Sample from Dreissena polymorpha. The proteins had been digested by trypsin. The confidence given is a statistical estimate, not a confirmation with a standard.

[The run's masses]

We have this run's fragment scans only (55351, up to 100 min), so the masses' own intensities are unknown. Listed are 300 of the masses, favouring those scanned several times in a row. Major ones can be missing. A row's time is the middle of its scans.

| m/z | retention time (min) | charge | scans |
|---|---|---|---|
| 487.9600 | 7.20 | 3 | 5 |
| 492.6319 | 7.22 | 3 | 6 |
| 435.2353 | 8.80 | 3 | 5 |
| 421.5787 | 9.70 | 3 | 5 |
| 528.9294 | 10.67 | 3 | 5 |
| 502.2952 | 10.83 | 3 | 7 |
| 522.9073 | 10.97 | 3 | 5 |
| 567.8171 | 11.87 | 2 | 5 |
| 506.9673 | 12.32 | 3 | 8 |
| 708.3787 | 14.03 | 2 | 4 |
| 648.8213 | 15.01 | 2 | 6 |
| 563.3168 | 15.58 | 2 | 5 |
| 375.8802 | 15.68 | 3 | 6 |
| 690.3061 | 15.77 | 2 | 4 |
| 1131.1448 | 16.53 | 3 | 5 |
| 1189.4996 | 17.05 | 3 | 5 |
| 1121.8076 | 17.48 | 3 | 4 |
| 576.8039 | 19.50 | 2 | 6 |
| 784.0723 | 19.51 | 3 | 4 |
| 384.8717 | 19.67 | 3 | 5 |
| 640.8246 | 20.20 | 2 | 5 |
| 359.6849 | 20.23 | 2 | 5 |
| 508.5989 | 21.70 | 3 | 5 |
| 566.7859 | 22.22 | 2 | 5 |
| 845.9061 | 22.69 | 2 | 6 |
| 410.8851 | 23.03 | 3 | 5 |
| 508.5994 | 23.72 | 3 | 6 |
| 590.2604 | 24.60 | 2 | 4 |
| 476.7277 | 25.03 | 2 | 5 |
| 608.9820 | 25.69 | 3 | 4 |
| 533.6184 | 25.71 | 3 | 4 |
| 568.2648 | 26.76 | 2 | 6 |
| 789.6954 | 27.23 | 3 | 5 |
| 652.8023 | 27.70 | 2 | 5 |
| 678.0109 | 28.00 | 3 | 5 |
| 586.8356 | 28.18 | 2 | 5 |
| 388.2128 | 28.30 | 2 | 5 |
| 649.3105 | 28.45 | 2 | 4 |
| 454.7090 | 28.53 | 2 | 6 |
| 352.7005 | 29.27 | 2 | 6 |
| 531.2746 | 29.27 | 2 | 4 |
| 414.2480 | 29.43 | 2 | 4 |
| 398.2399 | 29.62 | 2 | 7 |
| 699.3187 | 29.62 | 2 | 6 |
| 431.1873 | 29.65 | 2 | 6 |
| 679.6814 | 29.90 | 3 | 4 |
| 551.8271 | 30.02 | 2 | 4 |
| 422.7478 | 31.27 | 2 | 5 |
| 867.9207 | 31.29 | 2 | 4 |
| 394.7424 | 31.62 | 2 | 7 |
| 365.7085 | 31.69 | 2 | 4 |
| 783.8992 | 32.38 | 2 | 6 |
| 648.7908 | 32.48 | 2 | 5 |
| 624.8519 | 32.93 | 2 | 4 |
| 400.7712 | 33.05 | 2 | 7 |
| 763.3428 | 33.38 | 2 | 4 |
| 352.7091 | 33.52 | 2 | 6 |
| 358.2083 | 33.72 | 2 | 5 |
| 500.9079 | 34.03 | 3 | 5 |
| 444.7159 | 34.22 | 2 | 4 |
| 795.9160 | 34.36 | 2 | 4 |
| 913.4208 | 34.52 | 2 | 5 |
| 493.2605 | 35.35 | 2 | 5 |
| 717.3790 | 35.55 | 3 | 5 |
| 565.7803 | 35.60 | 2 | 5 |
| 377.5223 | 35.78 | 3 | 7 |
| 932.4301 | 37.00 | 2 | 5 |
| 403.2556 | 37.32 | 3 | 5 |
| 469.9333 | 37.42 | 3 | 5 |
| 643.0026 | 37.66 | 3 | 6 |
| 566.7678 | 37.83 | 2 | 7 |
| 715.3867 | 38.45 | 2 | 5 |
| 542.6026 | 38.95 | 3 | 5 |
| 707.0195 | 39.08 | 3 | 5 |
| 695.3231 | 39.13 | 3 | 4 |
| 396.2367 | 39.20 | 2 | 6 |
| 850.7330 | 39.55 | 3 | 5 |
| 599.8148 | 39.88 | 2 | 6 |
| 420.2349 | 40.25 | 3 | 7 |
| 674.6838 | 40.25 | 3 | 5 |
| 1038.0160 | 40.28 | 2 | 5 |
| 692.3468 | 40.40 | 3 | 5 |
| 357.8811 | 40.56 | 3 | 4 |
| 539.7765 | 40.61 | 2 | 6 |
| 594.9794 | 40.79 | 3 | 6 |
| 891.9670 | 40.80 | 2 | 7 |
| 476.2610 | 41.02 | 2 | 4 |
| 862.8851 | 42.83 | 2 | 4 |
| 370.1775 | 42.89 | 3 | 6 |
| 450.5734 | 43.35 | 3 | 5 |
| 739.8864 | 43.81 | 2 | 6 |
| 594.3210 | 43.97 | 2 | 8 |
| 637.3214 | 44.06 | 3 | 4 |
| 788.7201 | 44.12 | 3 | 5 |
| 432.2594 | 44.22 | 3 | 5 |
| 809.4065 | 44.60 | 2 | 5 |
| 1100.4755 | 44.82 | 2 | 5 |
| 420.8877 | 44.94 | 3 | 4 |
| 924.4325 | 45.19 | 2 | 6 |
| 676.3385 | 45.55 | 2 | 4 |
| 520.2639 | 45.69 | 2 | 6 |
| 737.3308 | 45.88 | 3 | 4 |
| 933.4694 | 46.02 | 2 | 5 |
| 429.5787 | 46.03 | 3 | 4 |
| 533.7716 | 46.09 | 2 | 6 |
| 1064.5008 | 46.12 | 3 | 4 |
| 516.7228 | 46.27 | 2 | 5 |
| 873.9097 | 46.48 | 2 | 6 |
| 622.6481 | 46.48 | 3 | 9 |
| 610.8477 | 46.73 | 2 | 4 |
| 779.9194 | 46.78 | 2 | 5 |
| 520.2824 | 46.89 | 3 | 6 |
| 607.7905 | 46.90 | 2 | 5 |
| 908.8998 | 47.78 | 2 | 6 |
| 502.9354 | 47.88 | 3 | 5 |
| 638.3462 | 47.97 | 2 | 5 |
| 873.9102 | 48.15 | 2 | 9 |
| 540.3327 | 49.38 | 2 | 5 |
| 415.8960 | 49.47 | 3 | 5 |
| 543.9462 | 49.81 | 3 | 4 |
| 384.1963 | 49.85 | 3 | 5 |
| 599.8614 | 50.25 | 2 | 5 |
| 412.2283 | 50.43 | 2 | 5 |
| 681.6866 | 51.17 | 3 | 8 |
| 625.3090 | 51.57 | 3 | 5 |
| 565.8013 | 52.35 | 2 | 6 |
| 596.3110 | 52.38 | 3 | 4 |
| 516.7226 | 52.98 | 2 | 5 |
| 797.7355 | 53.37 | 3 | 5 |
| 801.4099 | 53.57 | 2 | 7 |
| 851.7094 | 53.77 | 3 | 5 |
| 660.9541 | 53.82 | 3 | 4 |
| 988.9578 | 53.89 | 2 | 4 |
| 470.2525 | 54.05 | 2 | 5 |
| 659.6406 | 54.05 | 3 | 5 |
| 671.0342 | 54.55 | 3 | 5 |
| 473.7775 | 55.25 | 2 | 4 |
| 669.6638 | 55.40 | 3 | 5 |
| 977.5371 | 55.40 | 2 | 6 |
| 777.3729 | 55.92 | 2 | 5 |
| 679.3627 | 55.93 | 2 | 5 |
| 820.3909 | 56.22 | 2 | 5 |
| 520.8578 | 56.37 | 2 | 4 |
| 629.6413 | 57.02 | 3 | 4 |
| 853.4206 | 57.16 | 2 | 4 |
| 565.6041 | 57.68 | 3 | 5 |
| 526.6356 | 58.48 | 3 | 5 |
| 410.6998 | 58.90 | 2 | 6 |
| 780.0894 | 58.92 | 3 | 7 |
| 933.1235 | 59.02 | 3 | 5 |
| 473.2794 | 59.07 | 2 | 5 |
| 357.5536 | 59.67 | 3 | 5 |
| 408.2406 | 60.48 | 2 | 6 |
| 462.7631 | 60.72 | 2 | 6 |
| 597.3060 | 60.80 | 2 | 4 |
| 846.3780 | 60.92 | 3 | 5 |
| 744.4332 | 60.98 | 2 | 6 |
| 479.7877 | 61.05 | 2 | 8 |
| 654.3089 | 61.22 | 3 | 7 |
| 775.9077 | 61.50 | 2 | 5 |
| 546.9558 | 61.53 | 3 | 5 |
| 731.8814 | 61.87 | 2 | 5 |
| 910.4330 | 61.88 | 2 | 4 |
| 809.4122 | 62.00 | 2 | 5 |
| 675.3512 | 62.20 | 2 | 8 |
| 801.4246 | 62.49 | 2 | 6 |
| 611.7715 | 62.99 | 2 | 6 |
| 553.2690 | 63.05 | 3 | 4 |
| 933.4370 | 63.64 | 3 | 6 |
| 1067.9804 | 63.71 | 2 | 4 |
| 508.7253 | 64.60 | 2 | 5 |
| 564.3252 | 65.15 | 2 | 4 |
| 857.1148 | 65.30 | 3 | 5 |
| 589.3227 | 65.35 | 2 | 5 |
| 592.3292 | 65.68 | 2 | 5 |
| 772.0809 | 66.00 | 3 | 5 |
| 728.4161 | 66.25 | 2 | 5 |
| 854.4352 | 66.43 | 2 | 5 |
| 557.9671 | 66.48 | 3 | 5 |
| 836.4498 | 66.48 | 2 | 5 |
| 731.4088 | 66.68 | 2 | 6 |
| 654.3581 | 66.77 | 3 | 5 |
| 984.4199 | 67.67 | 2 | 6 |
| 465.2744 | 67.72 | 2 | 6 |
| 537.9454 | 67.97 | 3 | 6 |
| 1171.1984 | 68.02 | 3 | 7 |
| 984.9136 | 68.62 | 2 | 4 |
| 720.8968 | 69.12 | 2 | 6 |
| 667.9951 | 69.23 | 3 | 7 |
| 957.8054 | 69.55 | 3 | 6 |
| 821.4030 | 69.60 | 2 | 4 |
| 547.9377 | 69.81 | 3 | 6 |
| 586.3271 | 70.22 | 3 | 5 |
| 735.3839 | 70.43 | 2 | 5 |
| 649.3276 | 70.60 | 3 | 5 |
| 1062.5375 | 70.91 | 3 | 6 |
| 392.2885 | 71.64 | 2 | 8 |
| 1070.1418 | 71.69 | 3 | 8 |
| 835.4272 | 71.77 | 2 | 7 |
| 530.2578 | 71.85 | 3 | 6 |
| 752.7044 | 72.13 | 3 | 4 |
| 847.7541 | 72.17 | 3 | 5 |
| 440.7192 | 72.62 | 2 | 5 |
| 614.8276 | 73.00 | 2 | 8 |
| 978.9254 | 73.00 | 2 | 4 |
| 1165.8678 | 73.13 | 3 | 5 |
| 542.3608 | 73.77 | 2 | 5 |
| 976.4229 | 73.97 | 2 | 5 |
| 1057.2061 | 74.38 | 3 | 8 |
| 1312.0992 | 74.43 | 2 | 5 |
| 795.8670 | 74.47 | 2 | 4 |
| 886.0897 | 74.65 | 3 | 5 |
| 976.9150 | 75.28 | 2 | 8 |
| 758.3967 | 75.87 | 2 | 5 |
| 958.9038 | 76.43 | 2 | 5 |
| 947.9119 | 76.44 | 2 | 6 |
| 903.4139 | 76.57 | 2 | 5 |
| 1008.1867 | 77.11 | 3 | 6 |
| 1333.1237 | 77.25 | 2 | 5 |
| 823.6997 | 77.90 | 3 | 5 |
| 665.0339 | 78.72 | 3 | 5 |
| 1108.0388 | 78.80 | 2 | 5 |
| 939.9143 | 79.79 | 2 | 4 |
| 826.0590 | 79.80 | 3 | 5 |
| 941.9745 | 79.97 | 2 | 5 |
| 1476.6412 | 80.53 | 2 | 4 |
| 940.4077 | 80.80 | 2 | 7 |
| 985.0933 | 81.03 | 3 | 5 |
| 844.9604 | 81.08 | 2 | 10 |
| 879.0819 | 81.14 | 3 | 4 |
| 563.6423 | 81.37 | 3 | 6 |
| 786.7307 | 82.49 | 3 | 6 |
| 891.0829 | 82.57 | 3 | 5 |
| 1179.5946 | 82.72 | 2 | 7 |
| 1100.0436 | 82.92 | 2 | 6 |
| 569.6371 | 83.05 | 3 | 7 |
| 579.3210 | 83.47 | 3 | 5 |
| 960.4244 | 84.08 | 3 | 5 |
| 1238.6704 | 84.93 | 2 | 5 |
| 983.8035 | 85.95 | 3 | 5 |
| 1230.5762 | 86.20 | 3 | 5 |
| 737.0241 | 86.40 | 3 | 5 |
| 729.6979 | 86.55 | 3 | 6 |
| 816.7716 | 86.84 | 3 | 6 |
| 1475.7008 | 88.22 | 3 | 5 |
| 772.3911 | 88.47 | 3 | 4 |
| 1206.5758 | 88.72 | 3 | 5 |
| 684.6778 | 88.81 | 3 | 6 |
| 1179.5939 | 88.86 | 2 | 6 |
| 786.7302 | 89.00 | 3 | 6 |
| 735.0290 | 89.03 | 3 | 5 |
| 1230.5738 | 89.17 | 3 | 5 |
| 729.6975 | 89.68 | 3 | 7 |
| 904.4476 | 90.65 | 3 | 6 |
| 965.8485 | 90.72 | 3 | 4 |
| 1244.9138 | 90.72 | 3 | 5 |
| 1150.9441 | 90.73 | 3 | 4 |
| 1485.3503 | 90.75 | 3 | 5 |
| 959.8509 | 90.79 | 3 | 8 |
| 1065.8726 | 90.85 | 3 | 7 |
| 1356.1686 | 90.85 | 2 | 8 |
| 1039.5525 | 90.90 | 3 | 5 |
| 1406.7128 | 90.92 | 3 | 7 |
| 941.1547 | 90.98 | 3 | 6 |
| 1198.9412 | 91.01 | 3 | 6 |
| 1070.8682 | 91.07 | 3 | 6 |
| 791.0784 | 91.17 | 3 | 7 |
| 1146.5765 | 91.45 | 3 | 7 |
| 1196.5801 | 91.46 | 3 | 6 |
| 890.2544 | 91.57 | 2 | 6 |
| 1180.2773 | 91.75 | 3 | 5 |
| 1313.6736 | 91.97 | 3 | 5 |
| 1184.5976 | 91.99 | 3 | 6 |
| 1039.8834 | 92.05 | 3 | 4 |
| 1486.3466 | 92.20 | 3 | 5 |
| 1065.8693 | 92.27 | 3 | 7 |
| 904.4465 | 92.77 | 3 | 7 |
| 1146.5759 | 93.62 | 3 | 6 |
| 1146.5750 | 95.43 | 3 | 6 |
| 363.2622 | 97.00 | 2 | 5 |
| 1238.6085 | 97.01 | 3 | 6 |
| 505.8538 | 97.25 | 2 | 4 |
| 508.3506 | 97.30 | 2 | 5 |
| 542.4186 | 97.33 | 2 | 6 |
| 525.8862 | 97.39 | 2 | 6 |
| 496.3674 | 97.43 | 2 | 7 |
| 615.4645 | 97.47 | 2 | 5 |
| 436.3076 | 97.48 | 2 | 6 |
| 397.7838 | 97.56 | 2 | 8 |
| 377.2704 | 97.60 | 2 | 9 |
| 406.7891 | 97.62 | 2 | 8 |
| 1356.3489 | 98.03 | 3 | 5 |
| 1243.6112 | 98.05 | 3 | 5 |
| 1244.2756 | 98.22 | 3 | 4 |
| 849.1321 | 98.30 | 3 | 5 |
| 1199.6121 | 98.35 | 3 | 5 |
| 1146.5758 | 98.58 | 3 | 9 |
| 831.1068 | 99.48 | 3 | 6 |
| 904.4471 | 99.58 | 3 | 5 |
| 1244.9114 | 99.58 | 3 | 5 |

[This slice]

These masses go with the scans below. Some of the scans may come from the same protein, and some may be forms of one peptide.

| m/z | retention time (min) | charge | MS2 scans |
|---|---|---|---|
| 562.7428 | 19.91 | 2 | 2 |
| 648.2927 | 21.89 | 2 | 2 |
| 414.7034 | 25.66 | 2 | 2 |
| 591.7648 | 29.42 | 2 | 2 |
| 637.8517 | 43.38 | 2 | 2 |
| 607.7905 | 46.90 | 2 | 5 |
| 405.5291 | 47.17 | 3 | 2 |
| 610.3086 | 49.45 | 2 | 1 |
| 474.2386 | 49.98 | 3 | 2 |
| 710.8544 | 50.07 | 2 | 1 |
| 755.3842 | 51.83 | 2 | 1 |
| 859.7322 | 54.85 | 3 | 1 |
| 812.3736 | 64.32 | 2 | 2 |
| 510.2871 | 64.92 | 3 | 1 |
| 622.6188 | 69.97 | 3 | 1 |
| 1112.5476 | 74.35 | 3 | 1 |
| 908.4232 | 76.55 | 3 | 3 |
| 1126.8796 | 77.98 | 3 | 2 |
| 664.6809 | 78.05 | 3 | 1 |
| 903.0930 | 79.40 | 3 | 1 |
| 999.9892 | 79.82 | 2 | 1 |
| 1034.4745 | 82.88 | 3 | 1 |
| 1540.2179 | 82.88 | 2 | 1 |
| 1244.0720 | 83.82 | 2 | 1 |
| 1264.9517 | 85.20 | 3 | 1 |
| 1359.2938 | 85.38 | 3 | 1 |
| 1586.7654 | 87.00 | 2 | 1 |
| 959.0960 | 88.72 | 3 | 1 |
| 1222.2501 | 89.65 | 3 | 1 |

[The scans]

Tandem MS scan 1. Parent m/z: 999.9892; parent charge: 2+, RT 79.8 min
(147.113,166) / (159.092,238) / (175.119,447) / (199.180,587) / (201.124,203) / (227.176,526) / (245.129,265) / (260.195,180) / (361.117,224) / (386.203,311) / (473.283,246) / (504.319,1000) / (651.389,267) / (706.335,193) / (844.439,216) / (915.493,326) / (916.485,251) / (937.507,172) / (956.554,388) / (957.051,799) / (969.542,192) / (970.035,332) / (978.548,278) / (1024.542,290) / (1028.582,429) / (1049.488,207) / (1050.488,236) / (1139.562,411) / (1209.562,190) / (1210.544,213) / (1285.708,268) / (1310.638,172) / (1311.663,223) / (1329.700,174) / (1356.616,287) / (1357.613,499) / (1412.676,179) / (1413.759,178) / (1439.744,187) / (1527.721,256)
Top candidate: LIMNDC(cam)LDSGTQFPFIK 0.99
Assigned peaks: y1 at 147.113, y2 at 260.195, y4 at 504.319, y5 at 651.389, y8 at 937.507, y9 at 1024.542, y10 at 1139.562, y12 at 1412.676, y13 at 1527.721, b2 at 227.176, a2 at 199.180, int MND at 361.117

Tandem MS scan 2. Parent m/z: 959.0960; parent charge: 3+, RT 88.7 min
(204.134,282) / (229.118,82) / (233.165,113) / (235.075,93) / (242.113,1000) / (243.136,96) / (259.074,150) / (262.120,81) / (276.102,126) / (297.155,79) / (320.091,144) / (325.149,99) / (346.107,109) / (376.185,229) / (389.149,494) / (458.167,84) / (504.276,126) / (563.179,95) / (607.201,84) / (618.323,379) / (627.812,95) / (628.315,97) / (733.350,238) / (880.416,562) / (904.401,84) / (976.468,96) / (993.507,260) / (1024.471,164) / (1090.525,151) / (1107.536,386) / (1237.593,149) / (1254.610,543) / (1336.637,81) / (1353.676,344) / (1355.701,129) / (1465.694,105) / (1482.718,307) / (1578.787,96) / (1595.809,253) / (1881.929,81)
Top candidate: (ac)-AQM(ox)SEDQM(ox)GDILEVFNLFDNKGDGK 0.99
Assigned peaks: y2 at 204.134, y4 at 376.185, y5 at 504.276, y6 at 618.323, y7 at 733.350, y8 at 880.416, y9 at 993.507, y10 at 1107.536, y11 at 1254.610, y11++ at 627.812, y12 at 1353.676, y13 at 1482.718, y14 at 1595.809, b2 at 242.113, b3 at 389.149, y9-NH3 at 976.468, y10-NH3 at 1090.525, y11-NH3 at 1237.593, y12-NH3 at 1336.637, y13-NH3 at 1465.694, y14-NH3 at 1578.787, b3-CH4SO at 325.149, b4-H2O at 458.167, int DI at 229.118, int M(ox)S at 235.075, int LE at 243.136, int FN at 262.120, int QM(ox) at 276.102, int M(ox)GD at 320.091, y11++ iso1 at 628.315

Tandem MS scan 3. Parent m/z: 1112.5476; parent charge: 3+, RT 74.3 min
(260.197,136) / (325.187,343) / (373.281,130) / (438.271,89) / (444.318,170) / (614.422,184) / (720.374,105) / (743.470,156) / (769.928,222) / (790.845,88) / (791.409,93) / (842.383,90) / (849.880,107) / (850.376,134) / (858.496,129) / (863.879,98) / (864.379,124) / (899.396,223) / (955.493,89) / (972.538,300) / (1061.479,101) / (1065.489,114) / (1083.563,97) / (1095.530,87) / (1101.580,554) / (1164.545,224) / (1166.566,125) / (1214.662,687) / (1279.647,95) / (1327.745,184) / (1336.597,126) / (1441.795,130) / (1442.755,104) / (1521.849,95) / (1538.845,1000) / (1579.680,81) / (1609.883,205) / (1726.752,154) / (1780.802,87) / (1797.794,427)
Top candidate: KKYGQDAC(cam)NVGDEGGFAPNILENDEGLALLK 0.99
Assigned peaks: y2 at 260.197, y3 at 373.281, y4 at 444.318, y6 at 614.422, y7 at 743.470, y8 at 858.496, y9 at 972.538, y10 at 1101.580, y11 at 1214.662, y12 at 1327.745, y13 at 1441.795, y14 at 1538.845, y14++ at 769.928, y15 at 1609.883, b6 at 720.374, b7 at 791.409, b9 at 1065.489, b10 at 1164.545, b12 at 1336.597, b15 at 1579.680, b16 at 1726.752, b16++ at 863.879, b17 at 1797.794, b17++ at 899.396, b20++ at 1061.479, y10-H2O at 1083.563, int PNI at 325.187, int PNIL at 438.271, b16++ iso1 at 864.379

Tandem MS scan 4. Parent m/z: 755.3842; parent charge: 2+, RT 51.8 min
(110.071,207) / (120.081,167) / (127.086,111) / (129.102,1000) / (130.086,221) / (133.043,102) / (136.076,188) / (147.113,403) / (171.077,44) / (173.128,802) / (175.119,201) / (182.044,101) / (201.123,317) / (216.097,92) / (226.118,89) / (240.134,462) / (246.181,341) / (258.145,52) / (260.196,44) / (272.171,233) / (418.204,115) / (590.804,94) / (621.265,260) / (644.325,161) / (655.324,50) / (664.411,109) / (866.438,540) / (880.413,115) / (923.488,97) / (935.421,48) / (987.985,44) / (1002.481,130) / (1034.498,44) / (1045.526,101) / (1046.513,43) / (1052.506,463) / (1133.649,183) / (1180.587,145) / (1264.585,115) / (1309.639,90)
Top candidate: SIEKGEPFNFDVK 0.99
Assigned peaks: y1 at 147.113, y2 at 246.181, y7 at 866.438, y9 at 1052.506, y10 at 1180.587, y10++ at 590.804, y11 at 1309.639, y11++ at 655.324, b2 at 201.123, b6 at 644.325, b9 at 1002.481, b11 at 1264.585, y1-H2O at 129.102, y1-NH3 at 130.086, y9-H2O at 1034.498, a2 at 173.128, int EK-H2O at 240.134, int EK at 258.145, int PFNFD at 621.265, imm F at 120.081

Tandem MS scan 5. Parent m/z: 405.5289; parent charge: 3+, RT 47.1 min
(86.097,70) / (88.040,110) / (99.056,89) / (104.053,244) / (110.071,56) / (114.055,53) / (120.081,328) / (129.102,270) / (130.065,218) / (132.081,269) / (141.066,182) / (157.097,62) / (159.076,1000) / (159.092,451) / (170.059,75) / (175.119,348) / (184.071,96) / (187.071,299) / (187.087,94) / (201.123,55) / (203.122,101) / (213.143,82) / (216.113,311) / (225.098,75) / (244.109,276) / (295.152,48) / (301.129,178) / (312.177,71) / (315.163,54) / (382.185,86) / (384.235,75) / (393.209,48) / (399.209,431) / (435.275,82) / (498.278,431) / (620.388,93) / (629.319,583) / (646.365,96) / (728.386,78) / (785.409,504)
Top candidate: DAGWGVMVSHR 0.99
Assigned peaks: y1 at 175.119, y2 at 312.177, y3 at 399.209, y4 at 498.278, y5 at 629.319, y5++ at 315.163, y6 at 728.386, y7 at 785.409, y7++ at 393.209, b2 at 187.071, y2-NH3 at 295.152, y3-NH3 at 382.185, a1 at 88.040, a2 at 159.076, int GV-CO at 129.102, int GV at 157.097, int GW-CO at 216.113, int SH at 225.098, int GW at 244.109, int GWG at 301.129, imm M at 104.053, imm H at 110.071, imm W at 159.092

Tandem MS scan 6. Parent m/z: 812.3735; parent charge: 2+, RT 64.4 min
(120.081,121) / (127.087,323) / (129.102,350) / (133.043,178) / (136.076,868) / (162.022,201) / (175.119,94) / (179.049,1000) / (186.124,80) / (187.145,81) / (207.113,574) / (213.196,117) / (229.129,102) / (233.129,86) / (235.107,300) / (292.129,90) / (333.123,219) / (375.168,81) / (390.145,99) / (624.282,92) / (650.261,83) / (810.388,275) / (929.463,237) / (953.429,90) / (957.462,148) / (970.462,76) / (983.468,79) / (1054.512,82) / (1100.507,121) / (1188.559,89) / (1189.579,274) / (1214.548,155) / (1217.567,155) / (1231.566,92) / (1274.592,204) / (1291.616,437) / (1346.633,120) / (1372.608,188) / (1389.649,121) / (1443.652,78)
Top candidate: YAGTNFRFPYGK(carb)C(cam) 0.90
Assigned peaks: y1 at 179.049, y7 at 970.462, y9 at 1231.566, y11 at 1389.649, b2 at 235.107, b3 at 292.129, b7 at 810.388, b8 at 957.462, b9 at 1054.512, b10 at 1217.567, b11 at 1274.592, y2-NH3 at 333.123, y3-NH3 at 390.145, y5-NH3 at 650.261, y7-NH3 at 953.429, y8-NH3 at 1100.507, y9-NH3 at 1214.548, y11-NH3 at 1372.608, y12-NH3 at 1443.652, b4-H2O at 375.168, a2 at 207.113, a8 at 929.463, a10 at 1189.579, int GK(carb) at 229.129, imm F at 120.081, imm C(cam) at 133.043, imm Y at 136.076

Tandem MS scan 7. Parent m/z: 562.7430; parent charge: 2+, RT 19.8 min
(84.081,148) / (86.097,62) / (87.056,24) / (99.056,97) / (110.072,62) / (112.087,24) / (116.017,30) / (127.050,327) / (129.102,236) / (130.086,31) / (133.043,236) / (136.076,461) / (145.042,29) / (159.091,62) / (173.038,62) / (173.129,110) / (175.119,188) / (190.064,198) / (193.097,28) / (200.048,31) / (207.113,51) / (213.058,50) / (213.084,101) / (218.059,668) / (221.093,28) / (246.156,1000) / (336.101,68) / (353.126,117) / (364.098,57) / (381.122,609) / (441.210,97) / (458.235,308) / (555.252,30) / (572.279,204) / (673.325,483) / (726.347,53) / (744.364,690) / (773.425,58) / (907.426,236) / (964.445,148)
Top candidate: C(cam)GYATNPDAR 0.99
Assigned peaks: y1 at 175.119, y2 at 246.156, y4 at 458.235, y5 at 572.279, y6 at 673.325, y7 at 744.364, y8 at 907.426, y9 at 964.445, b2 at 218.059, b3 at 381.122, y4-NH3 at 441.210, y5-NH3 at 555.252, y7-H2O at 726.347, b2-H2O at 200.048, a1 at 133.043, a2 at 190.064, a3 at 353.126, int GY-CO at 193.097, int GY at 221.093, imm N at 87.056, imm R-NH3 at 112.087, imm Y at 136.076

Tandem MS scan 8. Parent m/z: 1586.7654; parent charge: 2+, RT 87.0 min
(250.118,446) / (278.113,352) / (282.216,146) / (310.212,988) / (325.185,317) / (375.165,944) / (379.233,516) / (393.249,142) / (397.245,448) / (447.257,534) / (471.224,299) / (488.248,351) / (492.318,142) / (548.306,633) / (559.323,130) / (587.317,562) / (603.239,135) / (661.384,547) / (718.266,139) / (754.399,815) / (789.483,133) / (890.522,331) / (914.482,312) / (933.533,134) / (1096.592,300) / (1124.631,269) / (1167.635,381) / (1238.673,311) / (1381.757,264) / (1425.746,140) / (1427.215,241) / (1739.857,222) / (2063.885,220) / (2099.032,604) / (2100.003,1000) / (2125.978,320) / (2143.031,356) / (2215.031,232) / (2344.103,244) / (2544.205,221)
Top candidate: unknown

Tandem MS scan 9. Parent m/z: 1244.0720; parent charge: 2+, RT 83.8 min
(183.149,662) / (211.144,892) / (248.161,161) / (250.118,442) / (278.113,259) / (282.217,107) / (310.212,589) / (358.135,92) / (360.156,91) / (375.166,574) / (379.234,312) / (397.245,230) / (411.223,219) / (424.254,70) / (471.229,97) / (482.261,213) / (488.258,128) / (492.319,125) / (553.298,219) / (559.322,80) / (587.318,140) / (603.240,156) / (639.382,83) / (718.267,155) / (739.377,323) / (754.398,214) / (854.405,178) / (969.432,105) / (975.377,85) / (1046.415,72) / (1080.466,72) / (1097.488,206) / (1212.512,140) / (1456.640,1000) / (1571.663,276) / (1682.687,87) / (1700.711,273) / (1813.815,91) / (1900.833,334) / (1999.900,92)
Top candidate: NYPIVSIEDPFDQDDWAAYTK 0.99
Assigned peaks: y2 at 248.161, y3 at 411.223, y4 at 482.261, y5 at 553.298, y6 at 739.377, y7 at 854.405, y8 at 969.432, y9 at 1097.488, y10 at 1212.512, y12 at 1456.640, y13 at 1571.663, y14 at 1700.711, y16 at 1900.833, y17 at 1999.900, b2 at 278.113, b3 at 375.166, b5 at 587.318, y9-NH3 at 1080.466, y14-H2O at 1682.687, b4-NH3 at 471.229, a2 at 250.118, a5 at 559.322, int PI-CO at 183.149, int PI at 211.144, int PIV at 310.212, int DPF at 360.156, int PIVS at 397.245, int PFDQD at 603.240, int PFDQDD at 718.267

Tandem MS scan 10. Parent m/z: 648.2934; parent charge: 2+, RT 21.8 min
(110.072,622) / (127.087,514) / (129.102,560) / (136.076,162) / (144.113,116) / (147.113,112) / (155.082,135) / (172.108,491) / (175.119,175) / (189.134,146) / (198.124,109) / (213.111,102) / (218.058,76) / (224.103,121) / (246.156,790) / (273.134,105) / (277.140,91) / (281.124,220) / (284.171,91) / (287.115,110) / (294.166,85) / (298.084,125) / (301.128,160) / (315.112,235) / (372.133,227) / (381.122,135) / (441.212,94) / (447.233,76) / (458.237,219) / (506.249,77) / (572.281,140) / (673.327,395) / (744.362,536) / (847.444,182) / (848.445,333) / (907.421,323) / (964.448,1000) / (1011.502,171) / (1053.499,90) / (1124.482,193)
Relative to scan 7, the neutral mass is about 171.10 Da heavier. Recurring here: that scan's y1, y2, y4, y5, y6, y7, y8 and y9.
Top candidate: (carb)-KC(cam)GYATNPDAR 0.55 / K(carb)C(cam)GYATNPDAR 0.35
Too few site-determining ions to place the modification firmly.
Assigned peaks for the leading candidate: y1 at 175.119, y2 at 246.156, y4 at 458.237, y5 at 572.281, y6 at 673.327, y7 at 744.362, y8 at 907.421, y9 at 964.448, y10 at 1124.482, b1 at 172.108, y4-NH3 at 441.212, b2-NH3 at 315.112, b3-NH3 at 372.133, a1 at 144.113, int C(cam)G at 218.058, int C(cam)GY at 381.122, imm Y at 136.076

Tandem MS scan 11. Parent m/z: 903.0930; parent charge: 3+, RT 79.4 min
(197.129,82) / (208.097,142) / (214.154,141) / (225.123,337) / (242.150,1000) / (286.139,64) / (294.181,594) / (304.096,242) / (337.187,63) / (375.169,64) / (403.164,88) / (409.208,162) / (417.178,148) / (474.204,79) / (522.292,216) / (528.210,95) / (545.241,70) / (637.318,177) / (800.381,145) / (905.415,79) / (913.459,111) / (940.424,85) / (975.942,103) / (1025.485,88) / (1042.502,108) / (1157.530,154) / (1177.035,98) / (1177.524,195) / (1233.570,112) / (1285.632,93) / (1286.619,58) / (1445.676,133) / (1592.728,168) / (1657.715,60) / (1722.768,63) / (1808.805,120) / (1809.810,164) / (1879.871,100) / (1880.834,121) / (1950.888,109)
Top candidate: IQIGMDVAASEFC(cam)KDELYDLDFK 0.99
Assigned peaks: y2 at 294.181, y3 at 409.208, y4 at 522.292, y5 at 637.318, y6 at 800.381, y7 at 913.459, y8 at 1042.502, y9 at 1157.530, y10 at 1285.632, y12 at 1592.728, y14 at 1808.805, y15++ at 940.424, y16 at 1950.888, y16++ at 975.942, y17++ at 1025.485, y21++ at 1233.570, b2 at 242.150, b2-NH3 at 225.123, a2 at 214.154, int DVA at 286.139, int GMD at 304.096, int GMDV at 403.164, int IGMD at 417.178, y14 iso1 at 1809.810

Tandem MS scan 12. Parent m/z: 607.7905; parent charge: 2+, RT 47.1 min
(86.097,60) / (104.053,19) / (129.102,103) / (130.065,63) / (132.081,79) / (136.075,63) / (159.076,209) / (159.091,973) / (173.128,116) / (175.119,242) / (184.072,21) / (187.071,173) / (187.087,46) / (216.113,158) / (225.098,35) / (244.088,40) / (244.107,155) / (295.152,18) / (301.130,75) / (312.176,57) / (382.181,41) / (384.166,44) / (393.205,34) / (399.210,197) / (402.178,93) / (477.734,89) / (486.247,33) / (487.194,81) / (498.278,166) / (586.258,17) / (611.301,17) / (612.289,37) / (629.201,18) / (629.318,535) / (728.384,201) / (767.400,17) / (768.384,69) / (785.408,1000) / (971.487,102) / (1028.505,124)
Same neutral mass as scan 5, at another charge and at about the same time. The peaks in common include that scan's y1, y2, y3, y4, y5, y6, y7 and y7++.
Top candidate: DAGWGVMVSHR 0.99
Assigned peaks: y1 at 175.119, y2 at 312.176, y3 at 399.210, y4 at 498.278, y5 at 629.318, y6 at 728.384, y7 at 785.408, y7++ at 393.205, y8 at 971.487, y8++ at 486.247, y9 at 1028.505, b2 at 187.071, b5 at 487.194, b6 at 586.258, y2-NH3 at 295.152, y3-NH3 at 382.181, y5-H2O at 611.301, y5-NH3 at 612.289, y7-H2O at 767.400, y7-NH3 at 768.384, y8-NH3++ at 477.734, a2 at 159.076, int GW-CO at 216.113, int SH at 225.098, int GW at 244.107, int GWG at 301.130, imm M at 104.053, imm W at 159.091

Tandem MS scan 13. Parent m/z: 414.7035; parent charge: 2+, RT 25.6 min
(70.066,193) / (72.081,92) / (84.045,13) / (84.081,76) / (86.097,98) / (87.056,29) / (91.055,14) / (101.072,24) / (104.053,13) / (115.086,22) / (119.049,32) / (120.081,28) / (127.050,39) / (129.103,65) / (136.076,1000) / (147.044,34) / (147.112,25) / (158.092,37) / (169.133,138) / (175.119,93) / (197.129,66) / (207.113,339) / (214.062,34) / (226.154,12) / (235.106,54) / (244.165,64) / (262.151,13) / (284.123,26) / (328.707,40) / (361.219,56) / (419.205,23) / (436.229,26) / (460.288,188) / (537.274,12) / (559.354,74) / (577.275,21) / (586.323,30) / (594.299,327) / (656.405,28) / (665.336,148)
Relative to scan 6, the neutral mass is about 795.34 Da lighter. Shared peaks include that scan's b2. Moved by the same mass: that scan's y7 to 175.119 (y1 here), y9 to 436.229 (y3 here), y11 to 594.299 (y5 here).
Top candidate: YAGTNFR 0.99
Assigned peaks: y1 at 175.119, y3 at 436.229, y4 at 537.274, y5 at 594.299, y6 at 665.336, b2 at 235.106, y1-NH3 at 158.092, y3-NH3 at 419.205, y5-NH3 at 577.275, a2 at 207.113, imm N at 87.056, imm F at 120.081, imm Y at 136.076
Likely interfering peptide: GDPVVVSR [z=2] - y2 at 262.151, y3 at 361.219, y4 at 460.288, y5 at 559.354, y6 at 656.405

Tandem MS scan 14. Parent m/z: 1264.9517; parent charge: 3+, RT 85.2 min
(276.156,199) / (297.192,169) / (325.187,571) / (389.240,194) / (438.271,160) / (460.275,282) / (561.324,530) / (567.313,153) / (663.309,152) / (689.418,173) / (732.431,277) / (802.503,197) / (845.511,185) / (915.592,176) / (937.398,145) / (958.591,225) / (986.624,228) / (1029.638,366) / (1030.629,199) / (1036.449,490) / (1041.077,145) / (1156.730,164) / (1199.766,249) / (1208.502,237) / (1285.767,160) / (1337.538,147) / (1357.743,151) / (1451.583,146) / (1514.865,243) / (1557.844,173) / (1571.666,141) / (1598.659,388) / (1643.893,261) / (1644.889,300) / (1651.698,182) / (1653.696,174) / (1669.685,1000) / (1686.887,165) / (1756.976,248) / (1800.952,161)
Top candidate: no reliable match

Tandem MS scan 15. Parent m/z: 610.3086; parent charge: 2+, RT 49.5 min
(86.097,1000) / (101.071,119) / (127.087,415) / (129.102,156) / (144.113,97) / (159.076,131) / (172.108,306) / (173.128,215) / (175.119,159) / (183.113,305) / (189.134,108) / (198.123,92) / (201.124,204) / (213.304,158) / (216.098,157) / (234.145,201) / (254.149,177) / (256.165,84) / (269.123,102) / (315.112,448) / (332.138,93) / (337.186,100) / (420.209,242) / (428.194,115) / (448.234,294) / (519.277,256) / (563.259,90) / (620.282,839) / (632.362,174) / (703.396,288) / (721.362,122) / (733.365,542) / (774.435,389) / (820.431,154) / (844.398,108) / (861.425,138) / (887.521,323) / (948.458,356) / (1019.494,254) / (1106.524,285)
Top candidate: ISASQLGDC(cam)LR 0.99
Assigned peaks: y1 at 175.119, y3 at 448.234, y4 at 563.259, y5 at 620.282, y6 at 733.365, y7 at 861.425, y8 at 948.458, y9 at 1019.494, y10 at 1106.524, b2 at 201.124, y7-NH3 at 844.398, b2-H2O at 183.113, b3-H2O at 254.149, a2 at 173.128, int SA at 159.076, int SQ at 216.098, imm L/I at 86.097, imm Q at 101.071

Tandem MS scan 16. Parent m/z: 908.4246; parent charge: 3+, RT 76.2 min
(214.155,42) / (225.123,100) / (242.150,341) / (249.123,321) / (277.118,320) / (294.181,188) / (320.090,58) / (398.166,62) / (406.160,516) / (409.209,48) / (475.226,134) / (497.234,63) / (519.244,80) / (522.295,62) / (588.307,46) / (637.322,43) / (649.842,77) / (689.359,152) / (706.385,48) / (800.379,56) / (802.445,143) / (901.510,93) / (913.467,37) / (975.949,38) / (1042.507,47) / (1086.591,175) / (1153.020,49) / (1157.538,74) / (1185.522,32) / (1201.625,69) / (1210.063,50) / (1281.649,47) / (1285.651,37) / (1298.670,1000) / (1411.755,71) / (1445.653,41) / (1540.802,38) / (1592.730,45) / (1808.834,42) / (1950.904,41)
Relative to scan 11, this peptide measures about 15.99 Da heavier. Shared peaks include that scan's y7, y8, y9, y10, y12, y14, y16 and y16++.
Top candidate: IQIGM(ox)DVAASEFC(cam)KDELYDLDFK 0.99
Assigned peaks: y2 at 294.181, y3 at 409.209, y4 at 522.295, y5 at 637.322, y6 at 800.379, y7 at 913.467, y8 at 1042.507, y9 at 1157.538, y10 at 1285.651, y11 at 1445.653, y12 at 1592.730, y14 at 1808.834, y16 at 1950.904, y16++ at 975.949, b2 at 242.150, b2-NH3 at 225.123, a2 at 214.155, int GM(ox)D at 320.090

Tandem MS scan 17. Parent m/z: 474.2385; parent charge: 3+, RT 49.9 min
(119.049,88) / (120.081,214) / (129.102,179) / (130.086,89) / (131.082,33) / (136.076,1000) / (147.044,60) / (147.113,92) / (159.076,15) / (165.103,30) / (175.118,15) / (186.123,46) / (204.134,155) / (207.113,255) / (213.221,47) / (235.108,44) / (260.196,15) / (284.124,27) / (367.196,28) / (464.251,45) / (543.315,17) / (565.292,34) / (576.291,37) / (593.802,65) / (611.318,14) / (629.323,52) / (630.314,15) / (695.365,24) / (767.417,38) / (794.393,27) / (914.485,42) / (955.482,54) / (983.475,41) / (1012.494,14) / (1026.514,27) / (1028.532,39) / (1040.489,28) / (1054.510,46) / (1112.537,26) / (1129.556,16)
Relative to scan 13, this peptide measures about 592.30 Da heavier. Shared peaks include scan 13's b2. Moved by the same mass: scan 13's y1 to 767.417 (y6 here), y3 to 1028.532 (y8 here).
Top candidate: YAGTNFRFPYGK 0.99
Assigned peaks: y1 at 147.113, y2 at 204.134, y3 at 367.196, y4 at 464.251, y5 at 611.318, y6 at 767.417, y7 at 914.485, y8 at 1028.532, y9++ at 565.292, y10++ at 593.802, y11++ at 629.323, b2 at 235.108, b9 at 1054.510, y1-H2O at 129.102, y1-NH3 at 130.086, y2-H2O at 186.123, a2 at 207.113, a9 at 1026.514, int GT-CO at 131.082, int GT at 159.076, imm F at 120.081, imm Y at 136.076

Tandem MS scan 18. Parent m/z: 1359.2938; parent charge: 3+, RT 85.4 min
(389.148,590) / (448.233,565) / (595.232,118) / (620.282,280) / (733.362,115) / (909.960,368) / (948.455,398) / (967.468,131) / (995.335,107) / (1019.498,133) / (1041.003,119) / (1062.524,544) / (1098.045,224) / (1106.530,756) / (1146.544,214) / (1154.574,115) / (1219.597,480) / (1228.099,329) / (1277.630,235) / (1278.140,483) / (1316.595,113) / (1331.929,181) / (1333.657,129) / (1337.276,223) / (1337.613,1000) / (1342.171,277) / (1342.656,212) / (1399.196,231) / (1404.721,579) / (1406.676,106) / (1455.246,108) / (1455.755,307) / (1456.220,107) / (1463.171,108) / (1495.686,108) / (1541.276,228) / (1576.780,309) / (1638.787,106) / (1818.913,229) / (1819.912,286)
Against scan 2, the neutral mass is about 1200.59 Da heavier. The peaks in common include that scan's b3. Moved by the same mass, divided by the ion's charge: scan 2's y2 to 1404.721 (y13 here), y4 to 1576.780 (y15 here), y6 to 1818.913 (y17 here), y11++ to 1228.099 (y22++ here).
Top candidate: (ac)-AQM(ox)SEDQM(ox)GDILEVFNLFDNKGDGKISASQLGDC(cam)LR 0.99
Assigned peaks: y3 at 448.233, y5 at 620.282, y6 at 733.362, y8 at 948.455, y9 at 1019.498, y10 at 1106.530, y11 at 1219.597, y13 at 1404.721, y15 at 1576.780, y17 at 1818.913, y17++ at 909.960, y18++ at 967.468, y19++ at 1041.003, y21++ at 1154.574, y22++ at 1228.099, y23++ at 1277.630, y24++ at 1342.171, y26++ at 1455.246, y28++ at 1541.276, b3 at 389.148, b8 at 995.335, y24-NH3++ at 1333.657, y23++ iso1 at 1278.140, y26++ iso1 at 1455.755, y17 iso1 at 1819.912

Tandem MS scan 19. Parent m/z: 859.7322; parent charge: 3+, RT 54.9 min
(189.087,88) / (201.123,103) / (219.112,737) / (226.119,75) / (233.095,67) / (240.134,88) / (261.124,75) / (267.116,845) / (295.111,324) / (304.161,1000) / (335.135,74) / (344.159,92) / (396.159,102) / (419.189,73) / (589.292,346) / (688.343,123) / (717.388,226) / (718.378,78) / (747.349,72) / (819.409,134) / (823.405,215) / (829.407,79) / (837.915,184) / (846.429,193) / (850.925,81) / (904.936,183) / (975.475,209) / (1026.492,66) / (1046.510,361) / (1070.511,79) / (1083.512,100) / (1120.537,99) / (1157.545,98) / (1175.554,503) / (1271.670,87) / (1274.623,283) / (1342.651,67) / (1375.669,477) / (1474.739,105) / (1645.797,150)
Top candidate: unassigned

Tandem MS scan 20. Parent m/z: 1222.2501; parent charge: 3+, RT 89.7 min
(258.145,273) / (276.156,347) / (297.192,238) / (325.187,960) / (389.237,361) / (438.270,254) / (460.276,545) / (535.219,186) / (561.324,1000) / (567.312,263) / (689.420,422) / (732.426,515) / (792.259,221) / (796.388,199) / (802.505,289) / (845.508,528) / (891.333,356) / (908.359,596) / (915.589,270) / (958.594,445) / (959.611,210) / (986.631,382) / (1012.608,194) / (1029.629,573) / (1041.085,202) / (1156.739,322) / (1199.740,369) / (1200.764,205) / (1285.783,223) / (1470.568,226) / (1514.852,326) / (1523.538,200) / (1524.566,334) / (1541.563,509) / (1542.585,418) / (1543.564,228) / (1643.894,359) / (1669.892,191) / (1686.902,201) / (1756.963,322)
Top candidate: unidentified

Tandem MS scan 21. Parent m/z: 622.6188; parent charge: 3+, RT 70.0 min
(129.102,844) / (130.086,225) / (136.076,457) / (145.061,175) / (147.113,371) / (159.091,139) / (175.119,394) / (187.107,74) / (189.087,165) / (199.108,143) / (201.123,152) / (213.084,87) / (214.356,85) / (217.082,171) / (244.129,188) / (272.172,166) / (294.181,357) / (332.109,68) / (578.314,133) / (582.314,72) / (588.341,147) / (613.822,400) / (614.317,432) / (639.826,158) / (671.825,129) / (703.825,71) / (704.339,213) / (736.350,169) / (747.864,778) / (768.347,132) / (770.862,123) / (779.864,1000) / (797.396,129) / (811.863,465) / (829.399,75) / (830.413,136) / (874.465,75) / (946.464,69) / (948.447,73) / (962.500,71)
Top candidate: SGVSEDALREFSM(ox)M(ox)FK 0.90
Assigned peaks: y1 at 147.113, y2 at 294.181, y11++ at 703.825, y12++ at 768.347, y13++ at 811.863, b2 at 145.061, b3 at 244.129, y1-H2O at 129.102, y1-NH3 at 130.086, y11-CH4SO++ at 671.825, y12-CH4SO++ at 736.350, y13-CH4SO++ at 779.864, int SED at 332.109

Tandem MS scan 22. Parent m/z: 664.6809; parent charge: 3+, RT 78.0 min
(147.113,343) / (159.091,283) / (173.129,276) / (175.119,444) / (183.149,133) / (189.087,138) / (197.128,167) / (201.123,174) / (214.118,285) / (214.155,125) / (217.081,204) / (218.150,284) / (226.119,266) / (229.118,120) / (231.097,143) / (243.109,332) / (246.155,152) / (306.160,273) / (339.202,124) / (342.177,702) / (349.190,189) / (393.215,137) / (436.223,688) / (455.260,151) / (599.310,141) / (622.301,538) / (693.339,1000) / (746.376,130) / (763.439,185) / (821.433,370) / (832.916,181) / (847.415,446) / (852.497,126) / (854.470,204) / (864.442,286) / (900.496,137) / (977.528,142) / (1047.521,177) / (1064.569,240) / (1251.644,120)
Top candidate: VNQIGSVTESIK(carb)AWSMAK 0.90
Assigned peaks: y1 at 147.113, y2 at 218.150, y3 at 349.190, y4 at 436.223, y5 at 622.301, y6 at 693.339, y7 at 864.442, y8 at 977.528, y9 at 1064.569, b2 at 214.118, b3 at 342.177, b4 at 455.260, b6 at 599.310, y2-NH3 at 201.123, y7-NH3 at 847.415, y9-NH3 at 1047.521, int ES-CO at 189.087, int ES at 217.081, int TE at 231.097, int NQ at 243.109, imm W at 159.091

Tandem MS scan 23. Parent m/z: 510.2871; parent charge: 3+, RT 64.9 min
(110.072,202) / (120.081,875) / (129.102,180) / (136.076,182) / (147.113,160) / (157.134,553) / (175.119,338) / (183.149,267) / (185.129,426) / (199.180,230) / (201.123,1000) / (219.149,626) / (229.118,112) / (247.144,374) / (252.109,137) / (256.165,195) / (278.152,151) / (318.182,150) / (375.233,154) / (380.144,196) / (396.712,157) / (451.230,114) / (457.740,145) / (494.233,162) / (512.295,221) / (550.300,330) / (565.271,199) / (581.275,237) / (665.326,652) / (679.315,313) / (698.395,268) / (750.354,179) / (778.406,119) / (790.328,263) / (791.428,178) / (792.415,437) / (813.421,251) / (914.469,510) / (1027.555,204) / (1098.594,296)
Top candidate: VFAIALTDSVHSLR 0.99
Assigned peaks: y1 at 175.119, y3 at 375.233, y4 at 512.295, y6 at 698.395, y7 at 813.421, y8 at 914.469, y8++ at 457.740, y9 at 1027.555, y10 at 1098.594, b2 at 247.144, b3 at 318.182, a2 at 219.149, int AIA at 256.165, imm H at 110.072, imm F at 120.081

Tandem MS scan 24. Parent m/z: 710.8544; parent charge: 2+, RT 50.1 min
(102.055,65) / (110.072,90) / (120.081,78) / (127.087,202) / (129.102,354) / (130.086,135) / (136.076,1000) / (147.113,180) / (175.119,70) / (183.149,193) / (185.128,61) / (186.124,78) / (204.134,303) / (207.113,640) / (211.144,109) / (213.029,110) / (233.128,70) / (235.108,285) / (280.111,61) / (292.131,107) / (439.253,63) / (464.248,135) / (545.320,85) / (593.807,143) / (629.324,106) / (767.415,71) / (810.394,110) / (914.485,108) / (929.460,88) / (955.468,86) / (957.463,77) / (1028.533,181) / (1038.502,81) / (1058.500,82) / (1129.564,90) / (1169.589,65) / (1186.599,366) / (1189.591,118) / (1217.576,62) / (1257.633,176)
The same neutral mass as scan 17, at another charge and at about the same time. Recurring here: scan 17's y1, y2, y4, y6, y7, y8, y10++ and y11++.
Top candidate: YAGTNFRFPYGK 0.99
Assigned peaks: y1 at 147.113, y2 at 204.134, y4 at 464.248, y6 at 767.415, y7 at 914.485, y8 at 1028.533, y9 at 1129.564, y10 at 1186.599, y10++ at 593.807, y11 at 1257.633, y11++ at 629.324, b2 at 235.108, b3 at 292.131, b7 at 810.394, b8 at 957.463, b10 at 1217.576, y1-H2O at 129.102, y1-NH3 at 130.086, y2-H2O at 186.124, y10-NH3 at 1169.589, a2 at 207.113, a8 at 929.460, imm F at 120.081, imm Y at 136.076

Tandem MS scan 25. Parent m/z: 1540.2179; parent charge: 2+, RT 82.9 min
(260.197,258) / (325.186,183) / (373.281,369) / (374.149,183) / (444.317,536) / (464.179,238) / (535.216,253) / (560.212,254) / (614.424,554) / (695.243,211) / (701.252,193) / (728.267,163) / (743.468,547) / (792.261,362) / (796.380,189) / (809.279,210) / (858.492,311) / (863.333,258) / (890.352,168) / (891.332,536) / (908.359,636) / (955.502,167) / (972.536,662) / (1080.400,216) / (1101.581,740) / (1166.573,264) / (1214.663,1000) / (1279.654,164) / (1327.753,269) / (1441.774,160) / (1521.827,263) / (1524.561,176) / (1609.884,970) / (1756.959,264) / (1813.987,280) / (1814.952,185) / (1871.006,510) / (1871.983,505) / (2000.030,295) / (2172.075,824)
Against scan 3, the neutral mass is about 256.20 Da lighter. Recurring here: scan 3's y7, y8, y9, y10, y11, y12, y13 and y15. Shifted by that mass: that scan's b6 to 464.179 (b4 here), b7 to 535.216 (b5 here), b9 to 809.279 (b7 here), b10 to 908.359 (b8 here), b12 to 1080.400 (b10 here).
Top candidate: YGQDAC(cam)NVGDEGGFAPNILENDEGLALLK 0.99
Assigned peaks: y2 at 260.197, y3 at 373.281, y4 at 444.317, y6 at 614.424, y7 at 743.468, y8 at 858.492, y9 at 972.536, y10 at 1101.581, y11 at 1214.663, y12 at 1327.753, y13 at 1441.774, y15 at 1609.884, y16 at 1756.959, y17 at 1813.987, y18 at 1871.006, y19 at 2000.030, y21 at 2172.075, b4 at 464.179, b5 at 535.216, b6 at 695.243, b7 at 809.279, b8 at 908.359, b10 at 1080.400, y9-NH3 at 955.502, y14-NH3 at 1521.827, b7-NH3 at 792.261, b8-H2O at 890.352, b8-NH3 at 891.332, b15-NH3 at 1524.561, int PNI at 325.186, int C(cam)NV at 374.149

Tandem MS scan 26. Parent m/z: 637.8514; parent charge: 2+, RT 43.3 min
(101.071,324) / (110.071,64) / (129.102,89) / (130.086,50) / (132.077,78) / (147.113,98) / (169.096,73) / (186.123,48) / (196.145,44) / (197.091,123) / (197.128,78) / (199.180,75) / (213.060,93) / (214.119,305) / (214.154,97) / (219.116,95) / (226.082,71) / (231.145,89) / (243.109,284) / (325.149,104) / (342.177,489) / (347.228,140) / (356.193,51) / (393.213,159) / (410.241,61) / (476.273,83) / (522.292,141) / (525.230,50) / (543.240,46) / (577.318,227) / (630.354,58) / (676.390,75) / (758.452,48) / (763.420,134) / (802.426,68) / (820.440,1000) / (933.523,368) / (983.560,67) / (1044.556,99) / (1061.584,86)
Compared with scan 22, the neutral mass is about 717.33 Da lighter. The peaks in common include scan 22's b2, b3 and y1. Shifted by that mass: scan 22's y9 to 347.228 (y3 here).
Top candidate: VNQIGSVTESIK 0.99
Assigned peaks: y1 at 147.113, y3 at 347.228, y4 at 476.273, y5 at 577.318, y6 at 676.390, y7 at 763.420, y8 at 820.440, y9 at 933.523, y10 at 1061.584, b2 at 214.119, b3 at 342.177, y1-H2O at 129.102, y1-NH3 at 130.086, y8-H2O at 802.426, y10-NH3 at 1044.556, y10-H2O++ at 522.292, b2-NH3 at 197.091, b3-NH3 at 325.149, a2 at 186.123, int NQ at 243.109, int NQI at 356.193, imm Q at 101.071

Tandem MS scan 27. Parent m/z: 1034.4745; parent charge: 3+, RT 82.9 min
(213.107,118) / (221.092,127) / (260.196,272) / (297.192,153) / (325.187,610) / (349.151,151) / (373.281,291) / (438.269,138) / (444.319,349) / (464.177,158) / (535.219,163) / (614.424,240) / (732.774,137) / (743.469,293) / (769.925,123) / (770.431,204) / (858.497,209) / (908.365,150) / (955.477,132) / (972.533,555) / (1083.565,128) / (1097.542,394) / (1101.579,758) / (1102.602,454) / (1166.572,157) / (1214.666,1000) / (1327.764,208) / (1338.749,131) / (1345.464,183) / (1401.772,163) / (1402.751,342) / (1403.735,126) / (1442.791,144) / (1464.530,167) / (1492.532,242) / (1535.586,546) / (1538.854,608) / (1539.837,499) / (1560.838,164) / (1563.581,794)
Compared with scan 25, the neutral mass is about 21.98 Da heavier. Recurring here: that scan's y4, y6, y7, y8, y9, y10, y11 and y12.
Top candidate: YGQDAC(cam)NVGDEGGFAPNILENDEGLALLK, carrying a sodium ion in place of a proton (+21.982 Da) at an undetermined site 0.90
Assigned peaks: y2 at 260.196, y3 at 373.281, y4 at 444.319, y6 at 614.424, y7 at 743.469, y8 at 858.497, y9 at 972.533, y10 at 1101.579, y11 at 1214.666, y12 at 1327.764, y14 at 1538.854, y14++ at 769.925, y21++ at 1097.542, b2 at 221.092, b3 at 349.151, b4 at 464.177, b5 at 535.219, b8 at 908.365, b13 at 1345.464, b14 at 1492.532, b15 at 1563.581, y10-H2O at 1083.565, a15 at 1535.586, int PNI at 325.187, int PNIL at 438.269, y14++ iso1 at 770.431

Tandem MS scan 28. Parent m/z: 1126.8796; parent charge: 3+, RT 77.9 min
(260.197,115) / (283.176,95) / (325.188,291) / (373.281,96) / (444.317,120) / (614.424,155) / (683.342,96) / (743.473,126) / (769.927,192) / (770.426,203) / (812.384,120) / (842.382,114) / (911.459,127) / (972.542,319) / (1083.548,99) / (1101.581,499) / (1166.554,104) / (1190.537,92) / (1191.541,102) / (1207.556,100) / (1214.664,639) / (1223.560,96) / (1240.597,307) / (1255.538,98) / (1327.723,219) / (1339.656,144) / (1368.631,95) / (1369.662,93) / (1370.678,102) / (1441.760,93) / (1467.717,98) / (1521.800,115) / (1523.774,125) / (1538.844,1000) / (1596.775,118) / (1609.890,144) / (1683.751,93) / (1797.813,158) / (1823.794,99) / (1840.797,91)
Top candidate: KK(carb)YGQDAC(cam)NVGDEGGFAPNILENDEGLALLK 0.35 / K(carb)KYGQDAC(cam)NVGDEGGFAPNILENDEGLALLK 0.05
Too few site-determining ions to place the modification firmly.
Assigned peaks for the leading candidate: y2 at 260.197, y3 at 373.281, y4 at 444.317, y6 at 614.424, y7 at 743.473, y9 at 972.542, y10 at 1101.581, y11 at 1214.664, y14 at 1538.844, y14++ at 769.927, y15 at 1609.890, b10 at 1207.556, b17 at 1840.797, b2-NH3 at 283.176, b10-NH3 at 1190.537, int PNI at 325.188, y14++ iso1 at 770.426, b10-NH3 iso1 at 1191.541

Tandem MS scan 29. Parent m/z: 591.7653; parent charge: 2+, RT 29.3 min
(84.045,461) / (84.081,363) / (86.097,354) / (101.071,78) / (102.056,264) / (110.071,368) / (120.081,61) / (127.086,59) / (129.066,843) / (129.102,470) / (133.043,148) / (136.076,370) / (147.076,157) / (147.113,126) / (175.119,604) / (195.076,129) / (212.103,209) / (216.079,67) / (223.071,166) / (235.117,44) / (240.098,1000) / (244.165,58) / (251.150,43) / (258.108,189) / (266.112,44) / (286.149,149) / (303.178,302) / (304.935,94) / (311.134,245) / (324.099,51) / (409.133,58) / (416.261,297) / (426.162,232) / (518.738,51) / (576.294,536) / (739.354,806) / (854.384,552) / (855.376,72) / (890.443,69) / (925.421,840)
Top candidate: EQADYC(cam)IQR 0.99
Assigned peaks: y1 at 175.119, y2 at 303.178, y3 at 416.261, y4 at 576.294, y5 at 739.354, y6 at 854.384, y7 at 925.421, b2 at 258.108, y2-NH3 at 286.149, b2-H2O at 240.098, b3-H2O at 311.134, b4-H2O at 426.162, a1 at 102.056, int YC(cam) at 324.099, imm E-H2O at 84.045, imm L/I at 86.097, imm Q at 101.071, imm C(cam) at 133.043, imm Y at 136.076

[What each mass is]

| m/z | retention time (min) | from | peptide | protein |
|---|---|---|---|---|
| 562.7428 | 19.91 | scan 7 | C(cam)GYATNPDAR | EF-hand domain-containing protein (A0A9D4BQB1) |
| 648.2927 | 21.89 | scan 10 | (carb)-KC(cam)GYATNPDAR (site uncertain) | EF-hand domain-containing protein (A0A9D4BQB1) |
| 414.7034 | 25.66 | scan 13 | YAGTNFR | Enolase (A0A9D4IQG2) |
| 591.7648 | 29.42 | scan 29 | EQADYC(cam)IQR | EF-hand domain-containing protein (A0A9D4JBQ5) |
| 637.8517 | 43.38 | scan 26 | VNQIGSVTESIK | Enolase (A0A9D4IQG2) |
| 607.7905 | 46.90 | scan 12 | DAGWGVMVSHR | Enolase (A0A9D4IQG2) |
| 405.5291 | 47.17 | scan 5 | DAGWGVMVSHR | Enolase (A0A9D4IQG2) |
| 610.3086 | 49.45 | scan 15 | ISASQLGDC(cam)LR | EF-hand domain-containing protein (A0A9D4BQB1) |
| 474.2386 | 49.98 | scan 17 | YAGTNFRFPYGK | Enolase (A0A9D4IQG2) |
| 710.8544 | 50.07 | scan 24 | YAGTNFRFPYGK | Enolase (A0A9D4IQG2) |
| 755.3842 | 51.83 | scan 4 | SIEKGEPFNFDVK | Arb2 domain-containing protein (A0A9D4KBD3) |
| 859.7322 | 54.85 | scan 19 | unassigned | - |
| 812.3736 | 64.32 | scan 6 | YAGTNFRFPYGK(carb)C(cam) | Enolase (A0A9D4IQG2) |
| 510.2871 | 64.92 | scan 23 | VFAIALTDSVHSLR | Arb2 domain-containing protein (A0A9D4KBD3) |
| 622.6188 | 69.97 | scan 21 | SGVSEDALREFSM(ox)M(ox)FK | EF-hand domain-containing protein (A0A9D4JBQ5) |
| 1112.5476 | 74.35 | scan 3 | KKYGQDAC(cam)NVGDEGGFAPNILENDEGLALLK | Enolase (A0A9D4IQG2) |
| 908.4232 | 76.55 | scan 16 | IQIGM(ox)DVAASEFC(cam)KDELYDLDFK | Enolase (A0A9D4IQG2) |
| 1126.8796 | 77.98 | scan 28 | KK(carb)YGQDAC(cam)NVGDEGGFAPNILENDEGLALLK (only a guess) | Enolase (A0A9D4IQG2), if the peptide is right |
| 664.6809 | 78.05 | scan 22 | VNQIGSVTESIK(carb)AWSMAK | Enolase (A0A9D4IQG2) |
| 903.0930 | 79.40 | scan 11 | IQIGMDVAASEFC(cam)KDELYDLDFK | Enolase (A0A9D4IQG2) |
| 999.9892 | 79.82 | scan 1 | LIMNDC(cam)LDSGTQFPFIK | Arb2 domain-containing protein (A0A9D4KBD3) |
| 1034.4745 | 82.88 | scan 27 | YGQDAC(cam)NVGDEGGFAPNILENDEGLALLK plus a sodium ion in place of a proton (+21.982 Da), site not determined | Enolase (A0A9D4IQG2) |
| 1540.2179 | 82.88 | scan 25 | YGQDAC(cam)NVGDEGGFAPNILENDEGLALLK | Enolase (A0A9D4IQG2) |
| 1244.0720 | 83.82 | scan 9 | NYPIVSIEDPFDQDDWAAYTK | Enolase (A0A9D4IQG2) |
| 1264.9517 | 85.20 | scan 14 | unassigned | - |
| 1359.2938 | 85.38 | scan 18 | (ac)-AQM(ox)SEDQM(ox)GDILEVFNLFDNKGDGKISASQLGDC(cam)LR | EF-hand domain-containing protein (A0A9D4BQB1) |
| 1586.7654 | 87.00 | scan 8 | unassigned | - |
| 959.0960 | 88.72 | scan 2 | (ac)-AQM(ox)SEDQM(ox)GDILEVFNLFDNKGDGK | EF-hand domain-containing protein (A0A9D4BQB1) |
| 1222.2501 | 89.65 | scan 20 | unassigned | - |

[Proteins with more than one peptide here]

- Scans 1, 4 and 23: 3 peptides of Arb2 domain-containing protein (DPMN_110019, A0A9D4KBD3). These scans cover residues 74-86, 168-184 and 264-277 of its 363 residues.
- Scans 2, 7, 10, 15 and 18: 5 peptides of EF-hand domain-containing protein (DPMN_078217, A0A9D4BQB1). These scans cover residues 2-37 and 50-60 of its 147 residues.
- Scans 3, 5, 6, 9, 11, 12, 13, 16, 17, 22, 24, 25, 26 and 27: 10 peptides of Enolase (DPMN_159151, A0A9D4IQG2). These scans cover residues 198-228, 240-262, 287-307, 345-373 and 424-436 of its 436 residues. Scan 28 may belong here too.
- Scans 21 and 29: 2 peptides of EF-hand domain-containing protein (DPMN_155818, A0A9D4JBQ5). These scans cover residues 85-100 and 203-211 of its 239 residues.